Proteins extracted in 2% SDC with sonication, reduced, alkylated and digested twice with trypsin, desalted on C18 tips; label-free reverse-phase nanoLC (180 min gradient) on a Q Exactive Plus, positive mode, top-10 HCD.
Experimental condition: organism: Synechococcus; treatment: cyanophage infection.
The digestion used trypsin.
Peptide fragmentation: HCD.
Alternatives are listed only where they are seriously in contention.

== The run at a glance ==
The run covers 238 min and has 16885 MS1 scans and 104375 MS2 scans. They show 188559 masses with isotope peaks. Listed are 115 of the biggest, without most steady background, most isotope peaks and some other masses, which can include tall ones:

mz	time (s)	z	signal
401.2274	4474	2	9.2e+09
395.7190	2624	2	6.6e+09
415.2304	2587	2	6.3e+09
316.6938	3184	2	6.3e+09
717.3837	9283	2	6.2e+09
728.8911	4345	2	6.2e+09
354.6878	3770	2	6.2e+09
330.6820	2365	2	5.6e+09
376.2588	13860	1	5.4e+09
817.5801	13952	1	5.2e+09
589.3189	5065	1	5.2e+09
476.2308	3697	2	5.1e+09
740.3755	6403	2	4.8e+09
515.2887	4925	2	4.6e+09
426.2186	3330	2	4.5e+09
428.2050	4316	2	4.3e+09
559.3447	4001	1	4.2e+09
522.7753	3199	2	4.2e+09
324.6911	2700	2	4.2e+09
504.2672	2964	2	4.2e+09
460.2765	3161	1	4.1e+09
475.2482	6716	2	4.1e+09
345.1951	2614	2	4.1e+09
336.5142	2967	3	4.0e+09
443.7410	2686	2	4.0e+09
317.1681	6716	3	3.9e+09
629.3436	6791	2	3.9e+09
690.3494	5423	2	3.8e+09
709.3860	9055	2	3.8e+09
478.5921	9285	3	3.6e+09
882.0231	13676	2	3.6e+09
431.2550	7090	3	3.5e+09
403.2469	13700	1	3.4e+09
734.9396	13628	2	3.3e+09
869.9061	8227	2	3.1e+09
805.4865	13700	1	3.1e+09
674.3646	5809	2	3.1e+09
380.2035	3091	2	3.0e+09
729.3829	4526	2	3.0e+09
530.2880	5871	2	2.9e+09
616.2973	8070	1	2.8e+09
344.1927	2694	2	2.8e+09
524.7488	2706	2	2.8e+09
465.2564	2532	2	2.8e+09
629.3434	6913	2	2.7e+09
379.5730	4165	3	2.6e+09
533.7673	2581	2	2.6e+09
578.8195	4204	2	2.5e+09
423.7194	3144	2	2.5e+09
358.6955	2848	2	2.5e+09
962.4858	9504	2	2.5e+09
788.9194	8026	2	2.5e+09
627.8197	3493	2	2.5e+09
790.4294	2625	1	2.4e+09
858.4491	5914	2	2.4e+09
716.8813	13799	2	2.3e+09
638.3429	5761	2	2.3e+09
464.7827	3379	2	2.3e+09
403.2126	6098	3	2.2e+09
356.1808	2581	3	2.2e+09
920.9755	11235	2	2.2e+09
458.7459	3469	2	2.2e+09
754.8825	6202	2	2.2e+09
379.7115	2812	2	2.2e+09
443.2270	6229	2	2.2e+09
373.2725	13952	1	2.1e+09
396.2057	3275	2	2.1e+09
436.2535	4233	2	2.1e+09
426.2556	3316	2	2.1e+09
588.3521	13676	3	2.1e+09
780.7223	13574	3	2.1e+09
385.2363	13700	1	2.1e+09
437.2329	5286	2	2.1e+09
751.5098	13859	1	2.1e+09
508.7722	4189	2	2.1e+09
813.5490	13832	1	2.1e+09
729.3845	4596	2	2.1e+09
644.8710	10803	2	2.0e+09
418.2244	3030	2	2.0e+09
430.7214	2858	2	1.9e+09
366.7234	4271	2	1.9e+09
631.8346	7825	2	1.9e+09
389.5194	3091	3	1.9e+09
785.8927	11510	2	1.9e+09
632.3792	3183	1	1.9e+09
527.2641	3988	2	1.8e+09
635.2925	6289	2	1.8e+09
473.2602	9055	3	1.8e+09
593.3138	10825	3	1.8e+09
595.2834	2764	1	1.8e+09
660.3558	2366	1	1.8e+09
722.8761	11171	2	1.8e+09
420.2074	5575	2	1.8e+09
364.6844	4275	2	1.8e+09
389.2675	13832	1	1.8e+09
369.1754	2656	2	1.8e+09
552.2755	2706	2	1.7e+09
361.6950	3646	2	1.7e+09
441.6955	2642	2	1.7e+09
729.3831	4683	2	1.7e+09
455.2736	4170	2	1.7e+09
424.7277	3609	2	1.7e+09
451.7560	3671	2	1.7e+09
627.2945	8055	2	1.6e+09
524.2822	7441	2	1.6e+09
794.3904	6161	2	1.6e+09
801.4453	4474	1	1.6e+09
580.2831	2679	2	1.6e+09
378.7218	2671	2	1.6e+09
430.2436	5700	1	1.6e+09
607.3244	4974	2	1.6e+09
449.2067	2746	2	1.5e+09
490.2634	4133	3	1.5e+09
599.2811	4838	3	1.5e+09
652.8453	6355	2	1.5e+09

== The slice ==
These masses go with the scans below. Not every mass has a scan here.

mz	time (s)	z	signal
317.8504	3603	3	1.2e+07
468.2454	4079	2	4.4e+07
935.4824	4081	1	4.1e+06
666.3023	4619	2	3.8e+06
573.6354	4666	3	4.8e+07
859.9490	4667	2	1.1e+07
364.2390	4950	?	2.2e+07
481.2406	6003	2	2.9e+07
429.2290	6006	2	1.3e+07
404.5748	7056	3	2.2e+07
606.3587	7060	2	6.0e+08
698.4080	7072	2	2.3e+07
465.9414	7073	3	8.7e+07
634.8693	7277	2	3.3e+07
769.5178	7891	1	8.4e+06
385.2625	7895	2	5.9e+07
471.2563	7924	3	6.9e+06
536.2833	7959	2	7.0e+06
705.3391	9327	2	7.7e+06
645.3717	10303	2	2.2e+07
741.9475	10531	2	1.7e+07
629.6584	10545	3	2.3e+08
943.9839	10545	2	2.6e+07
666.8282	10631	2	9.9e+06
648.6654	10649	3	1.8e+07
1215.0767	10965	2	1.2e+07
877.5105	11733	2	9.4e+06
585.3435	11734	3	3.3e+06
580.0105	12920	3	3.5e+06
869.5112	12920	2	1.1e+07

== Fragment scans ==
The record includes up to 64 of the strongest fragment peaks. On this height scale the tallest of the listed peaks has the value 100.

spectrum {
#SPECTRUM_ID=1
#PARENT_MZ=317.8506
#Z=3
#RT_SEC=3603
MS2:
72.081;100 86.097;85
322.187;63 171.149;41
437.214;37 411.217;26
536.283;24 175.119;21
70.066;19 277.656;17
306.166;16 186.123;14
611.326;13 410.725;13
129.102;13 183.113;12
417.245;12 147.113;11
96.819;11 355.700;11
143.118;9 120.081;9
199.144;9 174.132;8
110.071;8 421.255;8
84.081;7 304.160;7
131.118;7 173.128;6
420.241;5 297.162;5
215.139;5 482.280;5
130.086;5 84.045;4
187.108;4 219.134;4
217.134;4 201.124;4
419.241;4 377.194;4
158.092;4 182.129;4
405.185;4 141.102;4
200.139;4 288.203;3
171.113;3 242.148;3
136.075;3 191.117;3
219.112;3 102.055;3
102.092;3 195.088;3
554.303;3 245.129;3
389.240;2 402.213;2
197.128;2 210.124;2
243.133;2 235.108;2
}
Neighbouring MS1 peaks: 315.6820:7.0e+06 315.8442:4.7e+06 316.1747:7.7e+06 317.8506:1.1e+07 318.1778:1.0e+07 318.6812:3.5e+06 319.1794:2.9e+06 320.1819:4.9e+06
Peak labels: {"72.081": "V immonium", "84.045": "E-H2O immonium", "86.097": "L/I immonium", "102.055": "E immonium", "110.071": "H immonium", "158.092": "y1-NH3", "175.119": "y1", "195.088": "internal GH", "215.139": "internal IE-CO", "242.148": "b2", "243.133": "internal IE", "277.656": "y4 2+", "297.162": "y5-H2O 2+", "304.160": "y2", "306.166": "y5 2+", "355.700": "y6 2+", "410.725": "y7-H2O 2+", "411.217": "y7-NH3 2+", "417.245": "y3", "437.214": "internal GHIE", "554.303": "y4", "611.326": "y5"}
Putative IDs: {"LQVGHIER": "high"}

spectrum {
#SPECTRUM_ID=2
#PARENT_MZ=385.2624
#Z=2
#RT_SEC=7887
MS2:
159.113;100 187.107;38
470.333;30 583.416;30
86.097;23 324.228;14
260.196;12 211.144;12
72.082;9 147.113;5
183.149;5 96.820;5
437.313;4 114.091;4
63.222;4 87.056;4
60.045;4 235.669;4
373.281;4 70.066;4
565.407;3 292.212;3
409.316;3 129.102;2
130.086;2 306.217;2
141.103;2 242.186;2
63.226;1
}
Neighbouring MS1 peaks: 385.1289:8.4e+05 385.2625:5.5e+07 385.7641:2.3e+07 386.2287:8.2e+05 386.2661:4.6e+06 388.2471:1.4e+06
Peak labels: {"60.045": "a1", "70.066": "P immonium", "72.082": "V immonium", "86.097": "L/I immonium", "129.102": "y1-H2O", "130.086": "y1-NH3", "147.113": "y1", "159.113": "a2", "183.149": "internal LP-CO", "187.107": "b2", "211.144": "internal LP", "235.669": "y4 2+", "242.186": "y2-H2O", "260.196": "y2", "292.212": "y5 2+", "324.228": "internal LPL", "373.281": "y3", "437.313": "internal LPLL", "470.333": "y4", "583.416": "y5"}
Putative IDs: {"SVLPLLK": "high"}

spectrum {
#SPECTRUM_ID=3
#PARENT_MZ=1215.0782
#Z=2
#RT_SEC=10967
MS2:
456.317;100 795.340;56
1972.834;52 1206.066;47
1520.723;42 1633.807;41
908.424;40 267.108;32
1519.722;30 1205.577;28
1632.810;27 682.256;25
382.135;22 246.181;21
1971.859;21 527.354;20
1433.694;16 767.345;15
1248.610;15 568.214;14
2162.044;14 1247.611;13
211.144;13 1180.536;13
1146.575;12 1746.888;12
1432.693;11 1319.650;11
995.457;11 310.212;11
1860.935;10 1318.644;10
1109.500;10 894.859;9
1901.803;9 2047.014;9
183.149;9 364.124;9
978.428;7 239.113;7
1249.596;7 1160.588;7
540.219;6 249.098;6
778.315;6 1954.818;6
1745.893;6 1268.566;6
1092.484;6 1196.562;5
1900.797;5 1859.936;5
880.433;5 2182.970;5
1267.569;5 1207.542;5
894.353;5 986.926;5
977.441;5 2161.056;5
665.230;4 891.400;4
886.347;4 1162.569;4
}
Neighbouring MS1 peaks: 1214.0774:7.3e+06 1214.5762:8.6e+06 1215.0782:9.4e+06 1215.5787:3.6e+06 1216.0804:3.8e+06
Peak labels: {"183.149": "internal PI-CO", "211.144": "internal PI", "239.113": "a2", "246.181": "y2", "249.098": "b2-H2O", "267.108": "b2", "310.212": "internal PIV", "364.124": "b3-H2O", "382.135": "b3", "456.317": "y4", "527.354": "y5", "540.219": "a4", "568.214": "b4", "665.230": "b5-NH3", "682.256": "b5", "767.345": "a6", "778.315": "b6-NH3", "795.340": "b6", "880.433": "a7", "891.400": "b7-NH3", "908.424": "b7", "977.441": "b8-H2O", "978.428": "b8-NH3", "995.457": "b8", "1092.484": "b20 2+", "1109.500": "b9", "1180.536": "b10", "1206.066": "prec-H2O 2+", "1267.569": "b11", "1268.566": "b11 isotope"}
Putative IDs: {"HEDWNILSNASCTTNCLAPIVK": "high"}

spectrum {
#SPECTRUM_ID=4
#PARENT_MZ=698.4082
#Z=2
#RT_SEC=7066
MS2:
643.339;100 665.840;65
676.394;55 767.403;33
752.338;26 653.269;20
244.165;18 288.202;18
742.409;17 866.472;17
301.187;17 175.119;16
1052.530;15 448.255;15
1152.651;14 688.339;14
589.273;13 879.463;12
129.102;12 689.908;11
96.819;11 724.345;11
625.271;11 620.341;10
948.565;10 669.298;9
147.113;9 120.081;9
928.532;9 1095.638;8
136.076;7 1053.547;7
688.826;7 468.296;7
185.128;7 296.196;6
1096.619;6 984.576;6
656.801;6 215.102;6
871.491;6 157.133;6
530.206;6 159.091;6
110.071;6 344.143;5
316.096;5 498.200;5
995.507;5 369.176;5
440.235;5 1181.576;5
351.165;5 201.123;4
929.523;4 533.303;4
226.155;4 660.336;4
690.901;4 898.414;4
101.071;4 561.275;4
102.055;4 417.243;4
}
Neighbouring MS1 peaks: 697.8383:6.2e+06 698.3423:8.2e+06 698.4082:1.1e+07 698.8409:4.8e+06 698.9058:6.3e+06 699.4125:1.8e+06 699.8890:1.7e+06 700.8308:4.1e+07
Peak labels: {"120.081": "F immonium", "129.102": "y1-H2O", "147.113": "y1", "226.155": "y2-H2O", "244.165": "y2", "301.187": "y3", "448.255": "y4", "468.296": "b4", "689.908": "prec-NH3 2+", "928.532": "y10", "948.565": "b10", "1095.638": "b11", "1152.651": "b12"}
Putative IDs: {"TPLRPGGGIVFGPK": "fairly high"}

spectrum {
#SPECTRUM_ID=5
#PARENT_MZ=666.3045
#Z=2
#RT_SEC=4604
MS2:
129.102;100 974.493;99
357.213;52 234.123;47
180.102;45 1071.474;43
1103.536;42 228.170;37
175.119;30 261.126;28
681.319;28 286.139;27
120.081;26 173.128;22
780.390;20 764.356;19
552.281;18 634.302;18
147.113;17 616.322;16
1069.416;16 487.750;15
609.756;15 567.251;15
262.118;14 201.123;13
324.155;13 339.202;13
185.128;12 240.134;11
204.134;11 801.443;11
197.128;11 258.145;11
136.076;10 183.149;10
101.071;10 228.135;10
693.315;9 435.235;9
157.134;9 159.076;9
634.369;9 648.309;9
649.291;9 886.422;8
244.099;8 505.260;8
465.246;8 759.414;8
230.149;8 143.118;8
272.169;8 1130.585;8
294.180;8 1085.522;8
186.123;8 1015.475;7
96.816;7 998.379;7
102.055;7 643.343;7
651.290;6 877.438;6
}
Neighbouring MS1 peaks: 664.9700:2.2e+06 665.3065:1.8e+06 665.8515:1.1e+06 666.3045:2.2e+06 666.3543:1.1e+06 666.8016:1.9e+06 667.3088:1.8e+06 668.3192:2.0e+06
Peak labels: {"101.071": "Q immonium", "102.055": "E immonium", "120.081": "F immonium", "129.102": "y1-H2O", "147.113": "y1", "197.128": "b2-CH4SO", "261.126": "b2", "294.180": "y2", "465.246": "y4", "552.281": "y5", "609.756": "y10 2+", "634.302": "prec-CH4SO 2+", "651.290": "b5", "681.319": "y6", "780.390": "y7", "1071.474": "y9"}
Putative IDs: {"LM(+15.99)M(+31.99)QVESGNFK": "fairly high"}

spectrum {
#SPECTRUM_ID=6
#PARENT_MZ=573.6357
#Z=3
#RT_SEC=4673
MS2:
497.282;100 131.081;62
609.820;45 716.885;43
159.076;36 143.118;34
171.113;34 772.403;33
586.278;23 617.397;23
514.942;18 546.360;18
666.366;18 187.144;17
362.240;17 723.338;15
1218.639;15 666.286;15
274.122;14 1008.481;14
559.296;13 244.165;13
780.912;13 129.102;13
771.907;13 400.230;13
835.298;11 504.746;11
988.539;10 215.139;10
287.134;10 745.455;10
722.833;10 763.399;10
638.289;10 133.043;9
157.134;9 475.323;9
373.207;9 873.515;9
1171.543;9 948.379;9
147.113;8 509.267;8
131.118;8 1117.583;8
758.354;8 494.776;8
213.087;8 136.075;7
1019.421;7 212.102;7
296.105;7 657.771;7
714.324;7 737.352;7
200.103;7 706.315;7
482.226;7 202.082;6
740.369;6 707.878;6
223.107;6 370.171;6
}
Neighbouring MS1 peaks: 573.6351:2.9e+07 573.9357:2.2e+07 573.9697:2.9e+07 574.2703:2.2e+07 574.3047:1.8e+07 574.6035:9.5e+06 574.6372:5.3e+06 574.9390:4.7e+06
Peak labels: {"129.102": "y1-H2O", "131.081": "a2", "147.113": "y1", "159.076": "b2", "187.144": "internal TL-CO", "200.103": "internal AQ", "215.139": "internal TL", "287.134": "b3", "362.240": "y3", "370.171": "b4-H2O", "475.323": "y4", "494.776": "y9 2+", "546.360": "y5", "559.296": "y10 2+", "609.820": "y11 2+", "617.397": "y6", "666.366": "y12 2+", "707.878": "y13-H2O 2+", "714.324": "b7-NH3", "716.885": "y13 2+", "745.455": "y7", "771.907": "y14-H2O 2+", "772.403": "y14-NH3 2+", "780.912": "y14 2+", "873.515": "y8", "988.539": "y9", "1117.583": "y10", "1218.639": "y11"}
Putative IDs: {"SAQTLTEDQQAALSKK": "high"}

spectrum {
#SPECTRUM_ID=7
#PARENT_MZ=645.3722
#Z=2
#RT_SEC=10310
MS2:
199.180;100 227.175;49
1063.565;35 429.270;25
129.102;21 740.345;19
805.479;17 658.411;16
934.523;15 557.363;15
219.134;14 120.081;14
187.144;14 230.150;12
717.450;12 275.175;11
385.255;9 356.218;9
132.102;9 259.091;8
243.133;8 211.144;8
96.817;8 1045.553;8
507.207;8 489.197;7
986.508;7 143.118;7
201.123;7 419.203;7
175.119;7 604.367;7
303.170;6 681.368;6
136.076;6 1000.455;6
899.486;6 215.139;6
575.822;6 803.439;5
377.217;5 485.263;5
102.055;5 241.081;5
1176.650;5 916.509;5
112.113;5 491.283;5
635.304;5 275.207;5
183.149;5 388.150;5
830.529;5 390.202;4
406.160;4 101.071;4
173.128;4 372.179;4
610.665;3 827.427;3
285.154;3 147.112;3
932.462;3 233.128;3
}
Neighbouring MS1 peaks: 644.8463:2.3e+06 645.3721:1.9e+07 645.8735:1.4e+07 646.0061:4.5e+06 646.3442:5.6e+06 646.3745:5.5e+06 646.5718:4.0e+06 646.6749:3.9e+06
Peak labels: {"102.055": "E immonium", "120.081": "F immonium", "132.102": "y1", "183.149": "internal PL-CO", "199.180": "a2", "201.123": "y2-H2O", "211.144": "internal PL", "215.139": "internal IE-CO", "219.134": "y2", "227.175": "b2", "230.150": "internal TK", "241.081": "internal EE-H2O", "243.133": "internal IE", "259.091": "internal EE", "356.218": "b3", "372.179": "internal IEE", "377.217": "internal FTK", "388.150": "internal EEF-H2O", "406.160": "internal EEF", "429.270": "y4", "485.263": "b4", "507.207": "internal EEFT", "557.363": "y5", "658.411": "y6", "805.479": "y7", "916.509": "y8-H2O", "934.523": "y8", "1045.553": "y9-H2O", "1063.565": "y9", "1176.650": "y10"}
Putative IDs: {"IIEEFTKPLSL": "high"}

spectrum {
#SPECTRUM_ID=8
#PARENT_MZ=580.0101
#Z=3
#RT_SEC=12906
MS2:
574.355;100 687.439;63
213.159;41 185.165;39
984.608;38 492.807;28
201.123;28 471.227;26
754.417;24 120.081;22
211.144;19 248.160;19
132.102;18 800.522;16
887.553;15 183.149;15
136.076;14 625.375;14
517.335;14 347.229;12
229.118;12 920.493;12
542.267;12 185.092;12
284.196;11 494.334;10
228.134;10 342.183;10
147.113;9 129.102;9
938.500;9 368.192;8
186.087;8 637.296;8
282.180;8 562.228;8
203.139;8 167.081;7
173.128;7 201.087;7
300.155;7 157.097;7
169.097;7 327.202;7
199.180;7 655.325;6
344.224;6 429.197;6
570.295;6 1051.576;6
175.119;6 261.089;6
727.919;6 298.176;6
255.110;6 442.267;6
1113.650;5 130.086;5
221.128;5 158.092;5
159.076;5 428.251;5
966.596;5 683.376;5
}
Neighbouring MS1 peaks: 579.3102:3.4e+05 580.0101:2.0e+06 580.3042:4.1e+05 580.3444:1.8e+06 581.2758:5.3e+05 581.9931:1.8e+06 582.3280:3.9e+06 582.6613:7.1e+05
Peak labels: {"129.102": "y1-H2O", "130.086": "y1-NH3", "147.113": "y1", "157.097": "internal PS-CO", "167.081": "internal PS-H2O", "169.097": "internal AP", "173.128": "internal SI-CO", "183.149": "internal PL-CO", "185.092": "internal PS", "185.165": "a2", "201.123": "internal SI", "211.144": "internal PL", "213.159": "b2", "228.134": "internal LGG", "248.160": "y2", "261.089": "internal ME", "282.180": "internal LAP", "284.196": "b3", "298.176": "internal PSI", "327.202": "internal GGIV", "342.183": "internal PLM", "344.224": "y7 2+", "347.229": "y3", "471.227": "internal PLME", "492.807": "y10 2+", "494.334": "b5", "517.335": "y5", "574.355": "y6", "625.375": "b6", "687.439": "y7", "727.919": "y14 2+", "754.417": "b7", "800.522": "y8", "887.553": "y9", "920.493": "b9-H2O", "938.500": "b9", "966.596": "y10-H2O", "984.608": "y10", "1051.576": "b10", "1113.650": "y11"}
Putative IDs: {"VLAPLMEPSILGGIVTK": "high"}

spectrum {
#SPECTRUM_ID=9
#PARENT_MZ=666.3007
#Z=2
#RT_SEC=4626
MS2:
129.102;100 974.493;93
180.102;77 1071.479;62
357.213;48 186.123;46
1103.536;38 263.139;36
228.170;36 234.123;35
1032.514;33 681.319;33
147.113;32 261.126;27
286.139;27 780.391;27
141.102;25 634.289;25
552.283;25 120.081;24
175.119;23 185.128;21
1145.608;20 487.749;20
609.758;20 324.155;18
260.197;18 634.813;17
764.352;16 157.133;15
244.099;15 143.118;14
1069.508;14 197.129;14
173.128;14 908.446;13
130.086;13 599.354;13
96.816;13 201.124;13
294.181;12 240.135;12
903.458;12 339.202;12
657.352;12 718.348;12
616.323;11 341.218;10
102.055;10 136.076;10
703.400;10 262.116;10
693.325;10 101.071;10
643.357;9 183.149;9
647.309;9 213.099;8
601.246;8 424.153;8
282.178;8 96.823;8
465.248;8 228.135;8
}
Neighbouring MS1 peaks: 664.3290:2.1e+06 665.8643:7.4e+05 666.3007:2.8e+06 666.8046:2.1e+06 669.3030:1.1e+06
The same precursor as scan 5 and at about the same time. Shared peaks include scan 5's y1, y2, y4, y5, y6, y7, y9 and y10 2+.
Peak labels: {"101.071": "Q immonium", "102.055": "E immonium", "120.081": "F immonium", "129.102": "y1-H2O", "130.086": "y1-NH3", "147.113": "y1", "197.129": "b2-CH4SO", "261.126": "b2", "294.181": "y2", "424.153": "b3", "465.248": "y4", "552.283": "y5", "601.246": "y10-NH3 2+", "609.758": "y10 2+", "681.319": "y6", "780.391": "y7", "908.446": "y8", "1071.479": "y9"}
Putative IDs: {"LM(+15.99)M(+31.99)QVESGNFK": "fairly high"}

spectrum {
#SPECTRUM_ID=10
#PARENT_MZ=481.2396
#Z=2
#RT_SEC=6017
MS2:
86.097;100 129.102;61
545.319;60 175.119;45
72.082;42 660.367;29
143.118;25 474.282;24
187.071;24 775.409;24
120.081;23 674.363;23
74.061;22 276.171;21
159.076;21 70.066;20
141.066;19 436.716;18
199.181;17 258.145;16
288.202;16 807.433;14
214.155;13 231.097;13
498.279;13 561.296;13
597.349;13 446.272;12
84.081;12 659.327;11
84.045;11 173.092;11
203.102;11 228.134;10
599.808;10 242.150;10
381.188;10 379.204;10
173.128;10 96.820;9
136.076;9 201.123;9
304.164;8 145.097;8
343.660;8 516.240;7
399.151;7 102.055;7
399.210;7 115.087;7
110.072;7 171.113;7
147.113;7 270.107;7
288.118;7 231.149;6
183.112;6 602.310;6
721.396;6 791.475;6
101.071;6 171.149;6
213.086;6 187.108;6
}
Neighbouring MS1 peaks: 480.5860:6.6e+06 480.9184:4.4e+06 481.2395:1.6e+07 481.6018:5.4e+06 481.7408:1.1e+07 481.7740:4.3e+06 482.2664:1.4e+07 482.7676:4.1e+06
Peak labels: {"74.061": "T immonium", "84.045": "E-H2O immonium", "86.097": "L/I immonium", "102.055": "E immonium", "159.076": "a2", "175.119": "y1", "187.071": "b2", "270.107": "b3-H2O", "288.118": "b3", "288.202": "y2", "379.204": "y6-H2O 2+", "399.151": "b4-H2O", "436.716": "y7-H2O 2+", "474.282": "y3", "545.319": "y4", "674.363": "y5", "775.409": "y6"}
Putative IDs: {"ADTEAWLR": "high"}

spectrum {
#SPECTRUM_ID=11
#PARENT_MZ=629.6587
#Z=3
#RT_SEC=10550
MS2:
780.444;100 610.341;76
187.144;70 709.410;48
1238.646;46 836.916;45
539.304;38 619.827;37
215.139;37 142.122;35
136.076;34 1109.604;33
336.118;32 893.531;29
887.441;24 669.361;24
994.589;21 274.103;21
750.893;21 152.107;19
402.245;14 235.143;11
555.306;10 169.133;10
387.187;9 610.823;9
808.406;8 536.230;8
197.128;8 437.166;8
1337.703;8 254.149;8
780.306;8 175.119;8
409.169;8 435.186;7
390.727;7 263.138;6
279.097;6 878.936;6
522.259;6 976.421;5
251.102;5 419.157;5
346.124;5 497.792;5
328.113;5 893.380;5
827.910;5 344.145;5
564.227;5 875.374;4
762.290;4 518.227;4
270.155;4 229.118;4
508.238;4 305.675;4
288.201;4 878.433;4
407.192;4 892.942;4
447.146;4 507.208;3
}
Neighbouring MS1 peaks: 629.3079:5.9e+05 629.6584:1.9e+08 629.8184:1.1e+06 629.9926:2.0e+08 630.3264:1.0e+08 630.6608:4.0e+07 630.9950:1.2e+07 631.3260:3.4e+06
Peak labels: {"136.076": "Y immonium", "175.119": "y1", "187.144": "a2", "197.128": "b2-H2O", "215.139": "b2", "229.118": "internal VE", "235.143": "internal YV-CO", "251.102": "internal DY-CO", "254.149": "b3-H2O", "263.138": "internal YV", "270.155": "y4 2+", "274.103": "internal TGD", "279.097": "internal DY", "288.201": "y2", "305.675": "y5 2+", "328.113": "internal EDT-H2O", "336.118": "internal GDY", "344.145": "internal VED", "346.124": "internal EDT", "387.187": "b4", "390.727": "y7 2+", "402.245": "y3", "435.186": "internal GDYV", "437.166": "internal TGDY", "497.792": "y9 2+", "507.208": "internal DYVE", "539.304": "y4", "555.306": "y10 2+", "610.341": "y5", "610.823": "y11-H2O 2+", "619.827": "y11 2+", "669.361": "y12 2+", "709.410": "y6", "750.893": "y13 2+", "780.444": "y7", "808.406": "y14 2+", "827.910": "y15-H2O 2+", "836.916": "y15 2+", "875.374": "b8-H2O", "878.433": "y16-H2O 2+", "878.936": "y16-H2O 2+ isotope", "887.441": "y16 2+", "893.380": "b8", "893.531": "y8", "976.421": "b9-H2O", "1109.604": "y10", "1238.646": "y11", "1337.703": "y12"}
Putative IDs: {"LTGDYVEDTIAVAHNLR": "high"}

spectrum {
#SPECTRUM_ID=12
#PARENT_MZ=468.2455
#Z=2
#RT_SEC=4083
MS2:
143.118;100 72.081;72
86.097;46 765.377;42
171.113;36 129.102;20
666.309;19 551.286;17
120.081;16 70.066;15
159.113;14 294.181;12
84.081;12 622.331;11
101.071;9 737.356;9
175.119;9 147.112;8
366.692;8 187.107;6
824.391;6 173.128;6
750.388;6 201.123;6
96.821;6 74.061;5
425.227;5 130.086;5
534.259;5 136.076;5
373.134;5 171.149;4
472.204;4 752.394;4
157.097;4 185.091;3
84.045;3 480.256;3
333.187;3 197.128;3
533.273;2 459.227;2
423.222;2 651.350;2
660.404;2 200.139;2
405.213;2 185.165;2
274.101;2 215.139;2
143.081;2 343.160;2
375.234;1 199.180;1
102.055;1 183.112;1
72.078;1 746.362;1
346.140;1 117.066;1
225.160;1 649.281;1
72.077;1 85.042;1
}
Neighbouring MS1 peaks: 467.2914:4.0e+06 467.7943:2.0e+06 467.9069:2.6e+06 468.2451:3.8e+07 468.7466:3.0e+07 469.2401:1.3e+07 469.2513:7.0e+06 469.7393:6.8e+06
Peak labels: {"72.081": "V immonium", "84.045": "E-H2O immonium", "84.081": "K-NH3 immonium", "101.071": "Q immonium", "102.055": "E immonium", "120.081": "F immonium", "129.102": "y1-H2O", "130.086": "y1-NH3", "143.118": "a2", "147.112": "y1", "171.113": "b2", "294.181": "y2", "343.160": "internal VDQ", "373.134": "internal DQE", "405.213": "y3-H2O", "423.222": "y3", "472.204": "internal VDQE", "533.273": "y4-H2O", "534.259": "y4-NH3", "551.286": "y4", "649.281": "y5-NH3", "666.309": "y5", "765.377": "y6"}
Putative IDs: {"AVVDQEFK": "high"}

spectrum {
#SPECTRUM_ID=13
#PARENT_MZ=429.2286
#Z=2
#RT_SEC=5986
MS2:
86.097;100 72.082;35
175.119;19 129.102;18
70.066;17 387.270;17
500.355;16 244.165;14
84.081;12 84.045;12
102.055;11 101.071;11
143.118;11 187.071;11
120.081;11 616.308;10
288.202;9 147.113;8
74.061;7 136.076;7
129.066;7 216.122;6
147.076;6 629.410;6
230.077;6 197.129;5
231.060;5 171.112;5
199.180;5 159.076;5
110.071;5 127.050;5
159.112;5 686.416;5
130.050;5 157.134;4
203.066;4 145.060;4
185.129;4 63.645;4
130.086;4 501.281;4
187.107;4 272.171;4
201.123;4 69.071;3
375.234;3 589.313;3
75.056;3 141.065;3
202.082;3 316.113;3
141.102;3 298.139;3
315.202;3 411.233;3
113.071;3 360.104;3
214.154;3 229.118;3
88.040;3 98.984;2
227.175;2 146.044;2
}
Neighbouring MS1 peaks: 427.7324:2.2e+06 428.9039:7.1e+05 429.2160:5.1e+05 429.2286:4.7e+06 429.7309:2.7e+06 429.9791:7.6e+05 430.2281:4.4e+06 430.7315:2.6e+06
Peak labels: {"70.066": "P immonium", "84.081": "K-NH3 immonium", "86.097": "L/I immonium", "88.040": "D immonium", "101.071": "a2", "129.066": "b2", "129.102": "y1-H2O", "130.086": "y1-NH3", "147.113": "y1", "214.154": "a3", "244.165": "y2", "315.202": "y3", "501.281": "y4", "616.308": "y5"}
Putative IDs: {"AGIDWAPK": "high"}

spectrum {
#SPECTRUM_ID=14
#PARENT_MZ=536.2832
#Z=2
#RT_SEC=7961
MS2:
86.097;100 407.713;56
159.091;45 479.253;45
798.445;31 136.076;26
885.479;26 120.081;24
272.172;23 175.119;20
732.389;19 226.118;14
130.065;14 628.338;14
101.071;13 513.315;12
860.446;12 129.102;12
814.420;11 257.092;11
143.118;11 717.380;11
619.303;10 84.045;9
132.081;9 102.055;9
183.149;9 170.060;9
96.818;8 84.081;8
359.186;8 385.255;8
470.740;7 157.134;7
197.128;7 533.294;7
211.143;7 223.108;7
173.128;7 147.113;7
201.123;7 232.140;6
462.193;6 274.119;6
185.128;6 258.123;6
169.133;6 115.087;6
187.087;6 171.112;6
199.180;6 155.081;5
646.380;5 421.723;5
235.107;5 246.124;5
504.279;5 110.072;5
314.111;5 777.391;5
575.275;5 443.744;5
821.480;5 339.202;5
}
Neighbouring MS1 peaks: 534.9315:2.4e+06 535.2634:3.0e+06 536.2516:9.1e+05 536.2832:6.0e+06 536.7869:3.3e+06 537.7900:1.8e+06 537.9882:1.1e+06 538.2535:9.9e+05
Peak labels: {"84.045": "Q-NH3 immonium", "86.097": "L/I immonium", "101.071": "Q immonium", "159.091": "W immonium", "175.119": "y1", "246.124": "a2", "272.172": "y2", "274.119": "b2", "339.202": "internal QLP", "385.255": "y3", "513.315": "y4", "628.338": "y5", "798.445": "y7", "885.479": "y8"}
Putative IDs: {"WSGLDQLPR": "high"}

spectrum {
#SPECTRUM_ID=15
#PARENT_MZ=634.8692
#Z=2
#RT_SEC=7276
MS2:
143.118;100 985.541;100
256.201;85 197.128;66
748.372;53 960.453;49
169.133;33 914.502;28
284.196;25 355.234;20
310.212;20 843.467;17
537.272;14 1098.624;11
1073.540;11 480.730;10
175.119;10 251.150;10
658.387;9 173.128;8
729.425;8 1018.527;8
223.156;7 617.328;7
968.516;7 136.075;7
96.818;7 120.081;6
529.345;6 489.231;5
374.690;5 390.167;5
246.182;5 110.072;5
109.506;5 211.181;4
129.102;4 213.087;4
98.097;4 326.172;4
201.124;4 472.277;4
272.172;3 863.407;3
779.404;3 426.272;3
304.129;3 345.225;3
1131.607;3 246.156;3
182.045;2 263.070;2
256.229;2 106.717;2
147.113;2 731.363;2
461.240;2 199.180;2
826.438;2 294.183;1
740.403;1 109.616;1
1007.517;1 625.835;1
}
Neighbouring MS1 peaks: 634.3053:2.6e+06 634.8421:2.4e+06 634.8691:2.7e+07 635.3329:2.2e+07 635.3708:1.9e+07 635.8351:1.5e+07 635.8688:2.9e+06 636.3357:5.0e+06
Peak labels: {"143.118": "a1", "175.119": "y1", "246.156": "y2", "256.201": "a2", "284.196": "b2", "345.225": "y3", "355.234": "b3", "426.272": "b4", "529.345": "y5", "658.387": "y6", "729.425": "y7", "826.438": "y8-NH3", "843.467": "y8", "914.502": "y9", "968.516": "y10-NH3", "985.541": "y10", "1098.624": "y11"}
Putative IDs: {"(+57.02)-IIAANAEAIVAR": "fairly high"}

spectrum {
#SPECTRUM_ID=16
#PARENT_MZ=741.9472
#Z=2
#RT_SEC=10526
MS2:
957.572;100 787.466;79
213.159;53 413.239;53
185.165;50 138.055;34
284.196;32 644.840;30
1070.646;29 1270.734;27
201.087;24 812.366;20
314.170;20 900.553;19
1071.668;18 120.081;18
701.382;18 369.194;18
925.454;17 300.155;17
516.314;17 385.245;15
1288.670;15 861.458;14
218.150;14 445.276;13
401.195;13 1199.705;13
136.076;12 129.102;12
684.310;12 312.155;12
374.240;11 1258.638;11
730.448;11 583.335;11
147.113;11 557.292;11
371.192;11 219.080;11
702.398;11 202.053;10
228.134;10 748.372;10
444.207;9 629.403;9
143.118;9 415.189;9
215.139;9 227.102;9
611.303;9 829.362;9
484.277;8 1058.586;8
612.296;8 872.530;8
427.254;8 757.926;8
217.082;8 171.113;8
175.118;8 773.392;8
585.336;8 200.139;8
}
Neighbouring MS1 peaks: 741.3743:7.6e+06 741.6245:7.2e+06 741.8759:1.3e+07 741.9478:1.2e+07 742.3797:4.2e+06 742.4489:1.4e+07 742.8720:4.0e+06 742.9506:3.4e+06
Peak labels: {"129.102": "y1-H2O", "143.118": "internal VA-CO", "147.113": "y1", "171.113": "internal VA", "185.165": "a2", "200.139": "y2-H2O", "201.087": "internal AE", "213.159": "b2", "215.139": "internal TI", "218.150": "y2", "228.134": "internal GIG", "284.196": "b3", "300.155": "internal VAE", "314.170": "internal AEI", "371.192": "internal AEIG", "374.240": "y4", "385.245": "a4", "413.239": "b4", "445.276": "y5", "516.314": "y6", "629.403": "y7", "730.448": "y8", "787.466": "y9", "900.553": "y10", "957.572": "y11", "1070.646": "y12", "1199.705": "y13", "1270.734": "y14"}
Putative IDs: {"LVAEIGIGTIAAGVAK": "high"}

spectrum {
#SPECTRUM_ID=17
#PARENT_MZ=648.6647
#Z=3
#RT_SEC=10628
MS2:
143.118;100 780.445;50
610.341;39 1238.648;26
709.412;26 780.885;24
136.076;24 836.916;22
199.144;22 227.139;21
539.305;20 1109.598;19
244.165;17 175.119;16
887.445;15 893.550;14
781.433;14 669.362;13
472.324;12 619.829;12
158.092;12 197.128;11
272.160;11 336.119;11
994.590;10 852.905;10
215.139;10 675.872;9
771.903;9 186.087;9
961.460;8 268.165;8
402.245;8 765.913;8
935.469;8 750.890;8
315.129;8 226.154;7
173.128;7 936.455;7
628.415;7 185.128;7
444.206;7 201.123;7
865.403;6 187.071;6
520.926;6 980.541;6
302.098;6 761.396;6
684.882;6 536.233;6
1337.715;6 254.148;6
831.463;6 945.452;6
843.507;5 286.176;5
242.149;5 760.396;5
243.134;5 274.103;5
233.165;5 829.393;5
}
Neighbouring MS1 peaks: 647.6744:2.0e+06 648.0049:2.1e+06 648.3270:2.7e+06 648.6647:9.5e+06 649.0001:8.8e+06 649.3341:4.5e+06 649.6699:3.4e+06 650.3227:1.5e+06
Compared with scan 11, this peptide measures about 57.02 Da heavier. The peaks in common include that scan's y10, y11, y11 2+, y12, y12 2+, y13 2+, y15 2+ and y16 2+. Shifted by that mass: that scan's b2 to 272.160, b4 to 444.206.
Peak labels: {"136.076": "Y immonium", "143.118": "a1", "158.092": "y1-NH3", "175.119": "y1", "185.128": "internal IA", "197.128": "internal TI-H2O", "215.139": "internal TI", "242.149": "internal AVA", "244.165": "a2", "254.148": "b2-H2O", "268.165": "internal TIA-H2O", "272.160": "b2", "274.103": "internal TGD", "286.176": "internal TIA", "336.119": "internal GDY", "402.245": "y3", "444.206": "b4", "539.305": "y4", "610.341": "y5", "619.829": "y11 2+", "669.362": "y12 2+", "709.412": "y6", "750.890": "y13 2+", "780.445": "y7", "836.916": "y15 2+", "887.445": "y16 2+", "1109.598": "y10", "1238.648": "y11", "1337.715": "y12"}
Putative IDs: {"(+57.02)-LTGDYVEDTIAVAHNLR": "medium"}

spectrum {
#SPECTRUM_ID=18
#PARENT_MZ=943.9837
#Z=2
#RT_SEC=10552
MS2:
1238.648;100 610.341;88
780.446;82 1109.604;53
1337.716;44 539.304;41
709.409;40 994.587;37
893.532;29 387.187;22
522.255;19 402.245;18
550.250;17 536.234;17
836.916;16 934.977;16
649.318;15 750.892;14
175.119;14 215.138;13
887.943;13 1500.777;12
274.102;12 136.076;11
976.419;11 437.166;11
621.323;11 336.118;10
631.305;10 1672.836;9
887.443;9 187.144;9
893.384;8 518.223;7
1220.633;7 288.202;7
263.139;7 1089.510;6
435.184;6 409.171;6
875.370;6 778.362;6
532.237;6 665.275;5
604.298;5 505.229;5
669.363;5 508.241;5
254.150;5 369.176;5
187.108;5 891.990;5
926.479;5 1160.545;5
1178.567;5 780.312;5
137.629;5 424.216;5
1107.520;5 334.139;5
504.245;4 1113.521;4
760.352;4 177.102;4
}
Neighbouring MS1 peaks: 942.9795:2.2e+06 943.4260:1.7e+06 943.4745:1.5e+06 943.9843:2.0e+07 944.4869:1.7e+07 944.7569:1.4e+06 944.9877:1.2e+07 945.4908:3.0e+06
The same neutral mass as scan 11, in a different charge state and at about the same time. Shared peaks include scan 11's y8, y10, y11, y12, y12 2+, y13 2+, y15 2+ and y16 2+.
Peak labels: {"136.076": "Y immonium", "175.119": "y1", "187.144": "a2", "215.138": "b2", "254.150": "b3-H2O", "263.139": "internal YV", "274.102": "internal TGD", "288.202": "y2", "336.118": "internal GDY", "369.176": "b4-H2O", "387.187": "b4", "402.245": "y3", "435.184": "internal GDYV", "437.166": "internal TGDY", "522.255": "a5", "532.237": "b5-H2O", "539.304": "y4", "550.250": "b5", "610.341": "y5", "621.323": "a6", "631.305": "b6-H2O", "649.318": "b6", "669.363": "y12 2+", "709.409": "y6", "750.892": "y13 2+", "760.352": "b7-H2O", "778.362": "b7", "780.446": "y7", "836.916": "y15 2+", "875.370": "b8-H2O", "887.443": "y16 2+", "887.943": "y16 2+ isotope", "893.384": "b8", "893.532": "y8", "934.977": "prec-H2O 2+", "976.419": "b9-H2O", "994.587": "y9", "1089.510": "b10-H2O", "1107.520": "b10", "1109.604": "y10", "1160.545": "b11-H2O", "1220.633": "y11-H2O", "1238.648": "y11", "1337.716": "y12", "1500.777": "y13", "1672.836": "y15"}
Putative IDs: {"LTGDYVEDTIAVAHNLR": "high"}

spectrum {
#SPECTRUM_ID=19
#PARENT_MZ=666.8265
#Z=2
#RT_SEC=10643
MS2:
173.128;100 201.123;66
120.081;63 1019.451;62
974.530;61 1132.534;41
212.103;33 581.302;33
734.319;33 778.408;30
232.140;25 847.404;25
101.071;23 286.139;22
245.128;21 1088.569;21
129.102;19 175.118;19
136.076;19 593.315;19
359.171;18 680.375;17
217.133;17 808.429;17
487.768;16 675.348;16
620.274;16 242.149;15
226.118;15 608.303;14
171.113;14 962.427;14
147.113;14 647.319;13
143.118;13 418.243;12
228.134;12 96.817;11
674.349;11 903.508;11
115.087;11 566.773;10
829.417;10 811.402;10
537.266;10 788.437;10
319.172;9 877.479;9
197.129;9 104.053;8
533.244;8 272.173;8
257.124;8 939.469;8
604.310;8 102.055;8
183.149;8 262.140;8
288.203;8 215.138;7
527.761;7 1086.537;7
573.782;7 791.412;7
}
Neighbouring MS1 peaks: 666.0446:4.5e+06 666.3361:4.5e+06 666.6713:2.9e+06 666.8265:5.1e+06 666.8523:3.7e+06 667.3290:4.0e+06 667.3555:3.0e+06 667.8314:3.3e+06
Peak labels: {"173.128": "a2", "175.118": "y1", "201.123": "b2", "232.140": "y2", "286.139": "internal LGD", "533.244": "y4", "566.773": "y10 2+", "620.274": "y5", "734.319": "y6", "847.404": "y7", "962.427": "y8", "1019.451": "y9", "1132.534": "y10"}
Putative IDs: {"SILGDLNSWDGR": "fairly high"}

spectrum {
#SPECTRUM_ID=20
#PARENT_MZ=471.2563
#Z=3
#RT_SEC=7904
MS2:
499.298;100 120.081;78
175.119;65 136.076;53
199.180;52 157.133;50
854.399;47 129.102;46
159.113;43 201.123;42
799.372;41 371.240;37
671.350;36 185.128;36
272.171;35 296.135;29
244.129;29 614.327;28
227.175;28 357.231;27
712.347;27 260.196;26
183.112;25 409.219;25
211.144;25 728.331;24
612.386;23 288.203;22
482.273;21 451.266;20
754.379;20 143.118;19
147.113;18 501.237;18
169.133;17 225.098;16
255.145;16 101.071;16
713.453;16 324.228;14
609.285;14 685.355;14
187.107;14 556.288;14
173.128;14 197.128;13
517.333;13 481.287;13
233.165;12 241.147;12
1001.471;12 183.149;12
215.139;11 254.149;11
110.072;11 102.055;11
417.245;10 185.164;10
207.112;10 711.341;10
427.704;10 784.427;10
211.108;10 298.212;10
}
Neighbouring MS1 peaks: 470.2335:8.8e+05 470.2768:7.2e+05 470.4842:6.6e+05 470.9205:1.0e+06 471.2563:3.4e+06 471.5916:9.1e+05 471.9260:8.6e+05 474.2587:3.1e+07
Peak labels: {"101.071": "Q immonium", "110.072": "H immonium", "120.081": "F immonium", "175.119": "y1", "225.098": "b2", "255.145": "y2-NH3", "272.171": "y2", "296.135": "b3", "371.240": "y3", "409.219": "b4", "481.287": "y4-H2O", "482.273": "y4-NH3", "499.298": "y4", "556.288": "b5", "612.386": "y5", "728.331": "b7", "799.372": "b8"}
Putative IDs: {"SHAIFN(+0.98)GAIQVPR isolated at M+1": "fairly high"}

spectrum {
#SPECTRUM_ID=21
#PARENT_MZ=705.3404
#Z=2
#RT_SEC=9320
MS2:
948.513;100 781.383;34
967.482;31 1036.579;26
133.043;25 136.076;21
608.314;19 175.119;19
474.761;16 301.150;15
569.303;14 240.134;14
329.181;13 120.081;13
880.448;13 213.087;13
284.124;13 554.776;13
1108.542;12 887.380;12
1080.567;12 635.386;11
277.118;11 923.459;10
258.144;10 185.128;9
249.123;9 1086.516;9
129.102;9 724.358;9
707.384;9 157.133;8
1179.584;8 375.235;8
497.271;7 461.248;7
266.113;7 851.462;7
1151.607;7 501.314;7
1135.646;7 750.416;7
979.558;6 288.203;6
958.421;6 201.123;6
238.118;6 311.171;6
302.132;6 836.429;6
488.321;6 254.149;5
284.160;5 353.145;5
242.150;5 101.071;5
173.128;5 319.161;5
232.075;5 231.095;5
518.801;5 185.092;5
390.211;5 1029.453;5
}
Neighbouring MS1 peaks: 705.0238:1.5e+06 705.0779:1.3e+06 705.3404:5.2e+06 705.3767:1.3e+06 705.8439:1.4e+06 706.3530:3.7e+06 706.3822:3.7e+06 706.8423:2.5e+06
Peak labels: {"120.081": "F immonium", "133.043": "C(cam) immonium", "175.119": "y1", "213.087": "b2-H2O", "231.095": "b2", "284.124": "b3-H2O", "288.203": "y2", "302.132": "b3", "375.235": "y3", "474.761": "y8 2+", "488.321": "y4", "554.776": "y9 2+", "635.386": "y5", "750.416": "y6", "851.462": "y7", "948.513": "y8", "1108.542": "y9", "1179.584": "y10"}
Putative IDs: {"ETAC(+57.02)PTDFLSIR": "high"}

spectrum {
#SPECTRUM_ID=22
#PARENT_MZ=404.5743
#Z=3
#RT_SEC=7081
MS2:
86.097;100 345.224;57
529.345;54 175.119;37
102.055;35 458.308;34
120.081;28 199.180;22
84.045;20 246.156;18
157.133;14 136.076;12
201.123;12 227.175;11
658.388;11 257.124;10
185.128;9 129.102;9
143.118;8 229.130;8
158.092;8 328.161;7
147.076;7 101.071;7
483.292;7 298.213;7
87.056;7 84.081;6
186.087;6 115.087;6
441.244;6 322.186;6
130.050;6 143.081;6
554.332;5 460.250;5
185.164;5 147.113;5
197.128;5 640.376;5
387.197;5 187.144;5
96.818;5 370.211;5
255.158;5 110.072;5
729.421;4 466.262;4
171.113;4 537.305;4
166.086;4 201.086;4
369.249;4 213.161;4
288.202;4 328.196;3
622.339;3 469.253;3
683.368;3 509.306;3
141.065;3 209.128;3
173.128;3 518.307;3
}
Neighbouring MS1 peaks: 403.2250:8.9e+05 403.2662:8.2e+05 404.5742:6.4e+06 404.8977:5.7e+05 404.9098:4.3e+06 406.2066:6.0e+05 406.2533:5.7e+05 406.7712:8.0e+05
Compared with scan 15, the neutral mass is about 57.02 Da lighter. Recurring here: that scan's y1, y2, y3, y5, y6 and y7. Shifted by that mass: scan 15's b2 to 227.175, b3 to 298.213, b4 to 369.249.
Peak labels: {"84.045": "E-H2O immonium", "86.097": "L/I immonium", "87.056": "N immonium", "102.055": "E immonium", "115.087": "internal AA-CO", "143.081": "internal AA", "143.118": "internal VA-CO", "157.133": "internal IA-CO", "158.092": "y1-NH3", "171.113": "internal VA", "175.119": "y1", "185.128": "internal IA", "185.164": "internal IV-CO", "186.087": "internal AN", "199.180": "a2", "201.086": "internal AE", "213.161": "internal IV", "227.175": "b2", "229.130": "y2-NH3", "246.156": "y2", "257.124": "internal AAN", "298.213": "b3", "328.161": "internal AANA", "328.196": "y3-NH3", "345.224": "y3", "369.249": "b4", "370.211": "internal IAAN", "458.308": "y4", "466.262": "b5-NH3", "483.292": "b5", "529.345": "y5", "537.305": "b6-NH3", "554.332": "b6", "640.376": "y6-H2O", "658.388": "y6", "683.368": "b7", "729.421": "y7"}
Putative IDs: {"IIAANAEAIVAR": "high"}

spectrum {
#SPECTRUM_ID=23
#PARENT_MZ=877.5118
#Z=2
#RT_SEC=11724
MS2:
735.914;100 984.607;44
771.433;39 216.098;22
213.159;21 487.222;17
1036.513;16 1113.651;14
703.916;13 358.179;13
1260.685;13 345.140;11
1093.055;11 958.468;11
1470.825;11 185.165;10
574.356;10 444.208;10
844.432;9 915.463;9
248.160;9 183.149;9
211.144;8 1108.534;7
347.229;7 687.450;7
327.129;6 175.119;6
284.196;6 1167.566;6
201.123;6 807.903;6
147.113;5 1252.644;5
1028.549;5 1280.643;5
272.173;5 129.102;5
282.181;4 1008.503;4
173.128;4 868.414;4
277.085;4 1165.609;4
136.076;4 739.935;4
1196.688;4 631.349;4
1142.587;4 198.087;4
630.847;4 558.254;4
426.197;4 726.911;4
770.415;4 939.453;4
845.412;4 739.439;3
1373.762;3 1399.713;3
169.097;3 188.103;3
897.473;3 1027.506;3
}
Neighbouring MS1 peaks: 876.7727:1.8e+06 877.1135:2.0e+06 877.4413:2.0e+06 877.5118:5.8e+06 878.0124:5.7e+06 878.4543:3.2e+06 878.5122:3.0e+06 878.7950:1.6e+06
Against scan 8, the neutral mass is about 16.00 Da heavier. Shared peaks include that scan's b2, b3, y1, y2, y3, y6, y10 and y11. Shifted by that mass, divided by the ion's charge: that scan's b7 to 770.415, y14 2+ to 735.914.
Peak labels: {"129.102": "y1-H2O", "147.113": "y1", "169.097": "internal AP", "173.128": "internal SI-CO", "183.149": "internal PL-CO", "185.165": "a2", "201.123": "internal SI", "211.144": "internal PL", "213.159": "b2", "248.160": "y2", "277.085": "internal M(+15.99)E", "282.181": "internal LAP", "284.196": "b3", "347.229": "y3", "358.179": "internal PLM(+15.99)", "487.222": "internal PLM(+15.99)E", "574.356": "y6", "630.847": "y12 2+", "631.349": "y12 2+ isotope", "703.916": "y14-CH4SO 2+", "726.911": "y14-H2O 2+", "735.914": "y14 2+", "739.439": "y15-CH4SO 2+", "739.935": "y15-CH4SO 2+ isotope", "770.415": "b7", "771.433": "y15 2+", "984.607": "y10", "1113.651": "y11", "1196.688": "y12-CH4SO", "1260.685": "y12", "1373.762": "y13", "1470.825": "y14"}
Putative IDs: {"VLAPLM(+15.99)EPSILGGIVTK": "high"}

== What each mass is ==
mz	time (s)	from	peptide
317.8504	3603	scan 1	LQVGHIER
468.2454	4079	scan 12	AVVDQEFK
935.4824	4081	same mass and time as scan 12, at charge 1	AVVDQEFK
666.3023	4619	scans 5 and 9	LM(+15.99)M(+31.99)QVESGNFK
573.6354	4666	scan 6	SAQTLTEDQQAALSKK
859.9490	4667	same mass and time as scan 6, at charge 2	SAQTLTEDQQAALSKK
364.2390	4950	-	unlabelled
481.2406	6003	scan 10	ADTEAWLR
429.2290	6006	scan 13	AGIDWAPK
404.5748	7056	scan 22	IIAANAEAIVAR
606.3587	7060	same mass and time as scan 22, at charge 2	IIAANAEAIVAR
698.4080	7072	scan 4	TPLRPGGGIVFGPK
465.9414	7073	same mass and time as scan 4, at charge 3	TPLRPGGGIVFGPK
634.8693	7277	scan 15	(+57.02)-IIAANAEAIVAR
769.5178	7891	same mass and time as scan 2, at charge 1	SVLPLLK
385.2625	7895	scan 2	SVLPLLK
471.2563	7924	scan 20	SHAIFN(+0.98)GAIQVPR isolated at M+1
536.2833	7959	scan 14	WSGLDQLPR
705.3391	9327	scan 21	ETAC(+57.02)PTDFLSIR
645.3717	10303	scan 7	IIEEFTKPLSL
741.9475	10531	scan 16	LVAEIGIGTIAAGVAK
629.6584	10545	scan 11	LTGDYVEDTIAVAHNLR
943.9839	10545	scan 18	LTGDYVEDTIAVAHNLR
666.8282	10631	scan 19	SILGDLNSWDGR
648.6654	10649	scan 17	(+57.02)-LTGDYVEDTIAVAHNLR (uncertain)
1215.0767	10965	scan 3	HEDWNILSNASCTTNCLAPIVK
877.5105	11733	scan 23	VLAPLM(+15.99)EPSILGGIVTK
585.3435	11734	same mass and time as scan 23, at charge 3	VLAPLM(+15.99)EPSILGGIVTK
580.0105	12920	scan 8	VLAPLMEPSILGGIVTK
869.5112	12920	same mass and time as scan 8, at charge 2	VLAPLMEPSILGGIVTK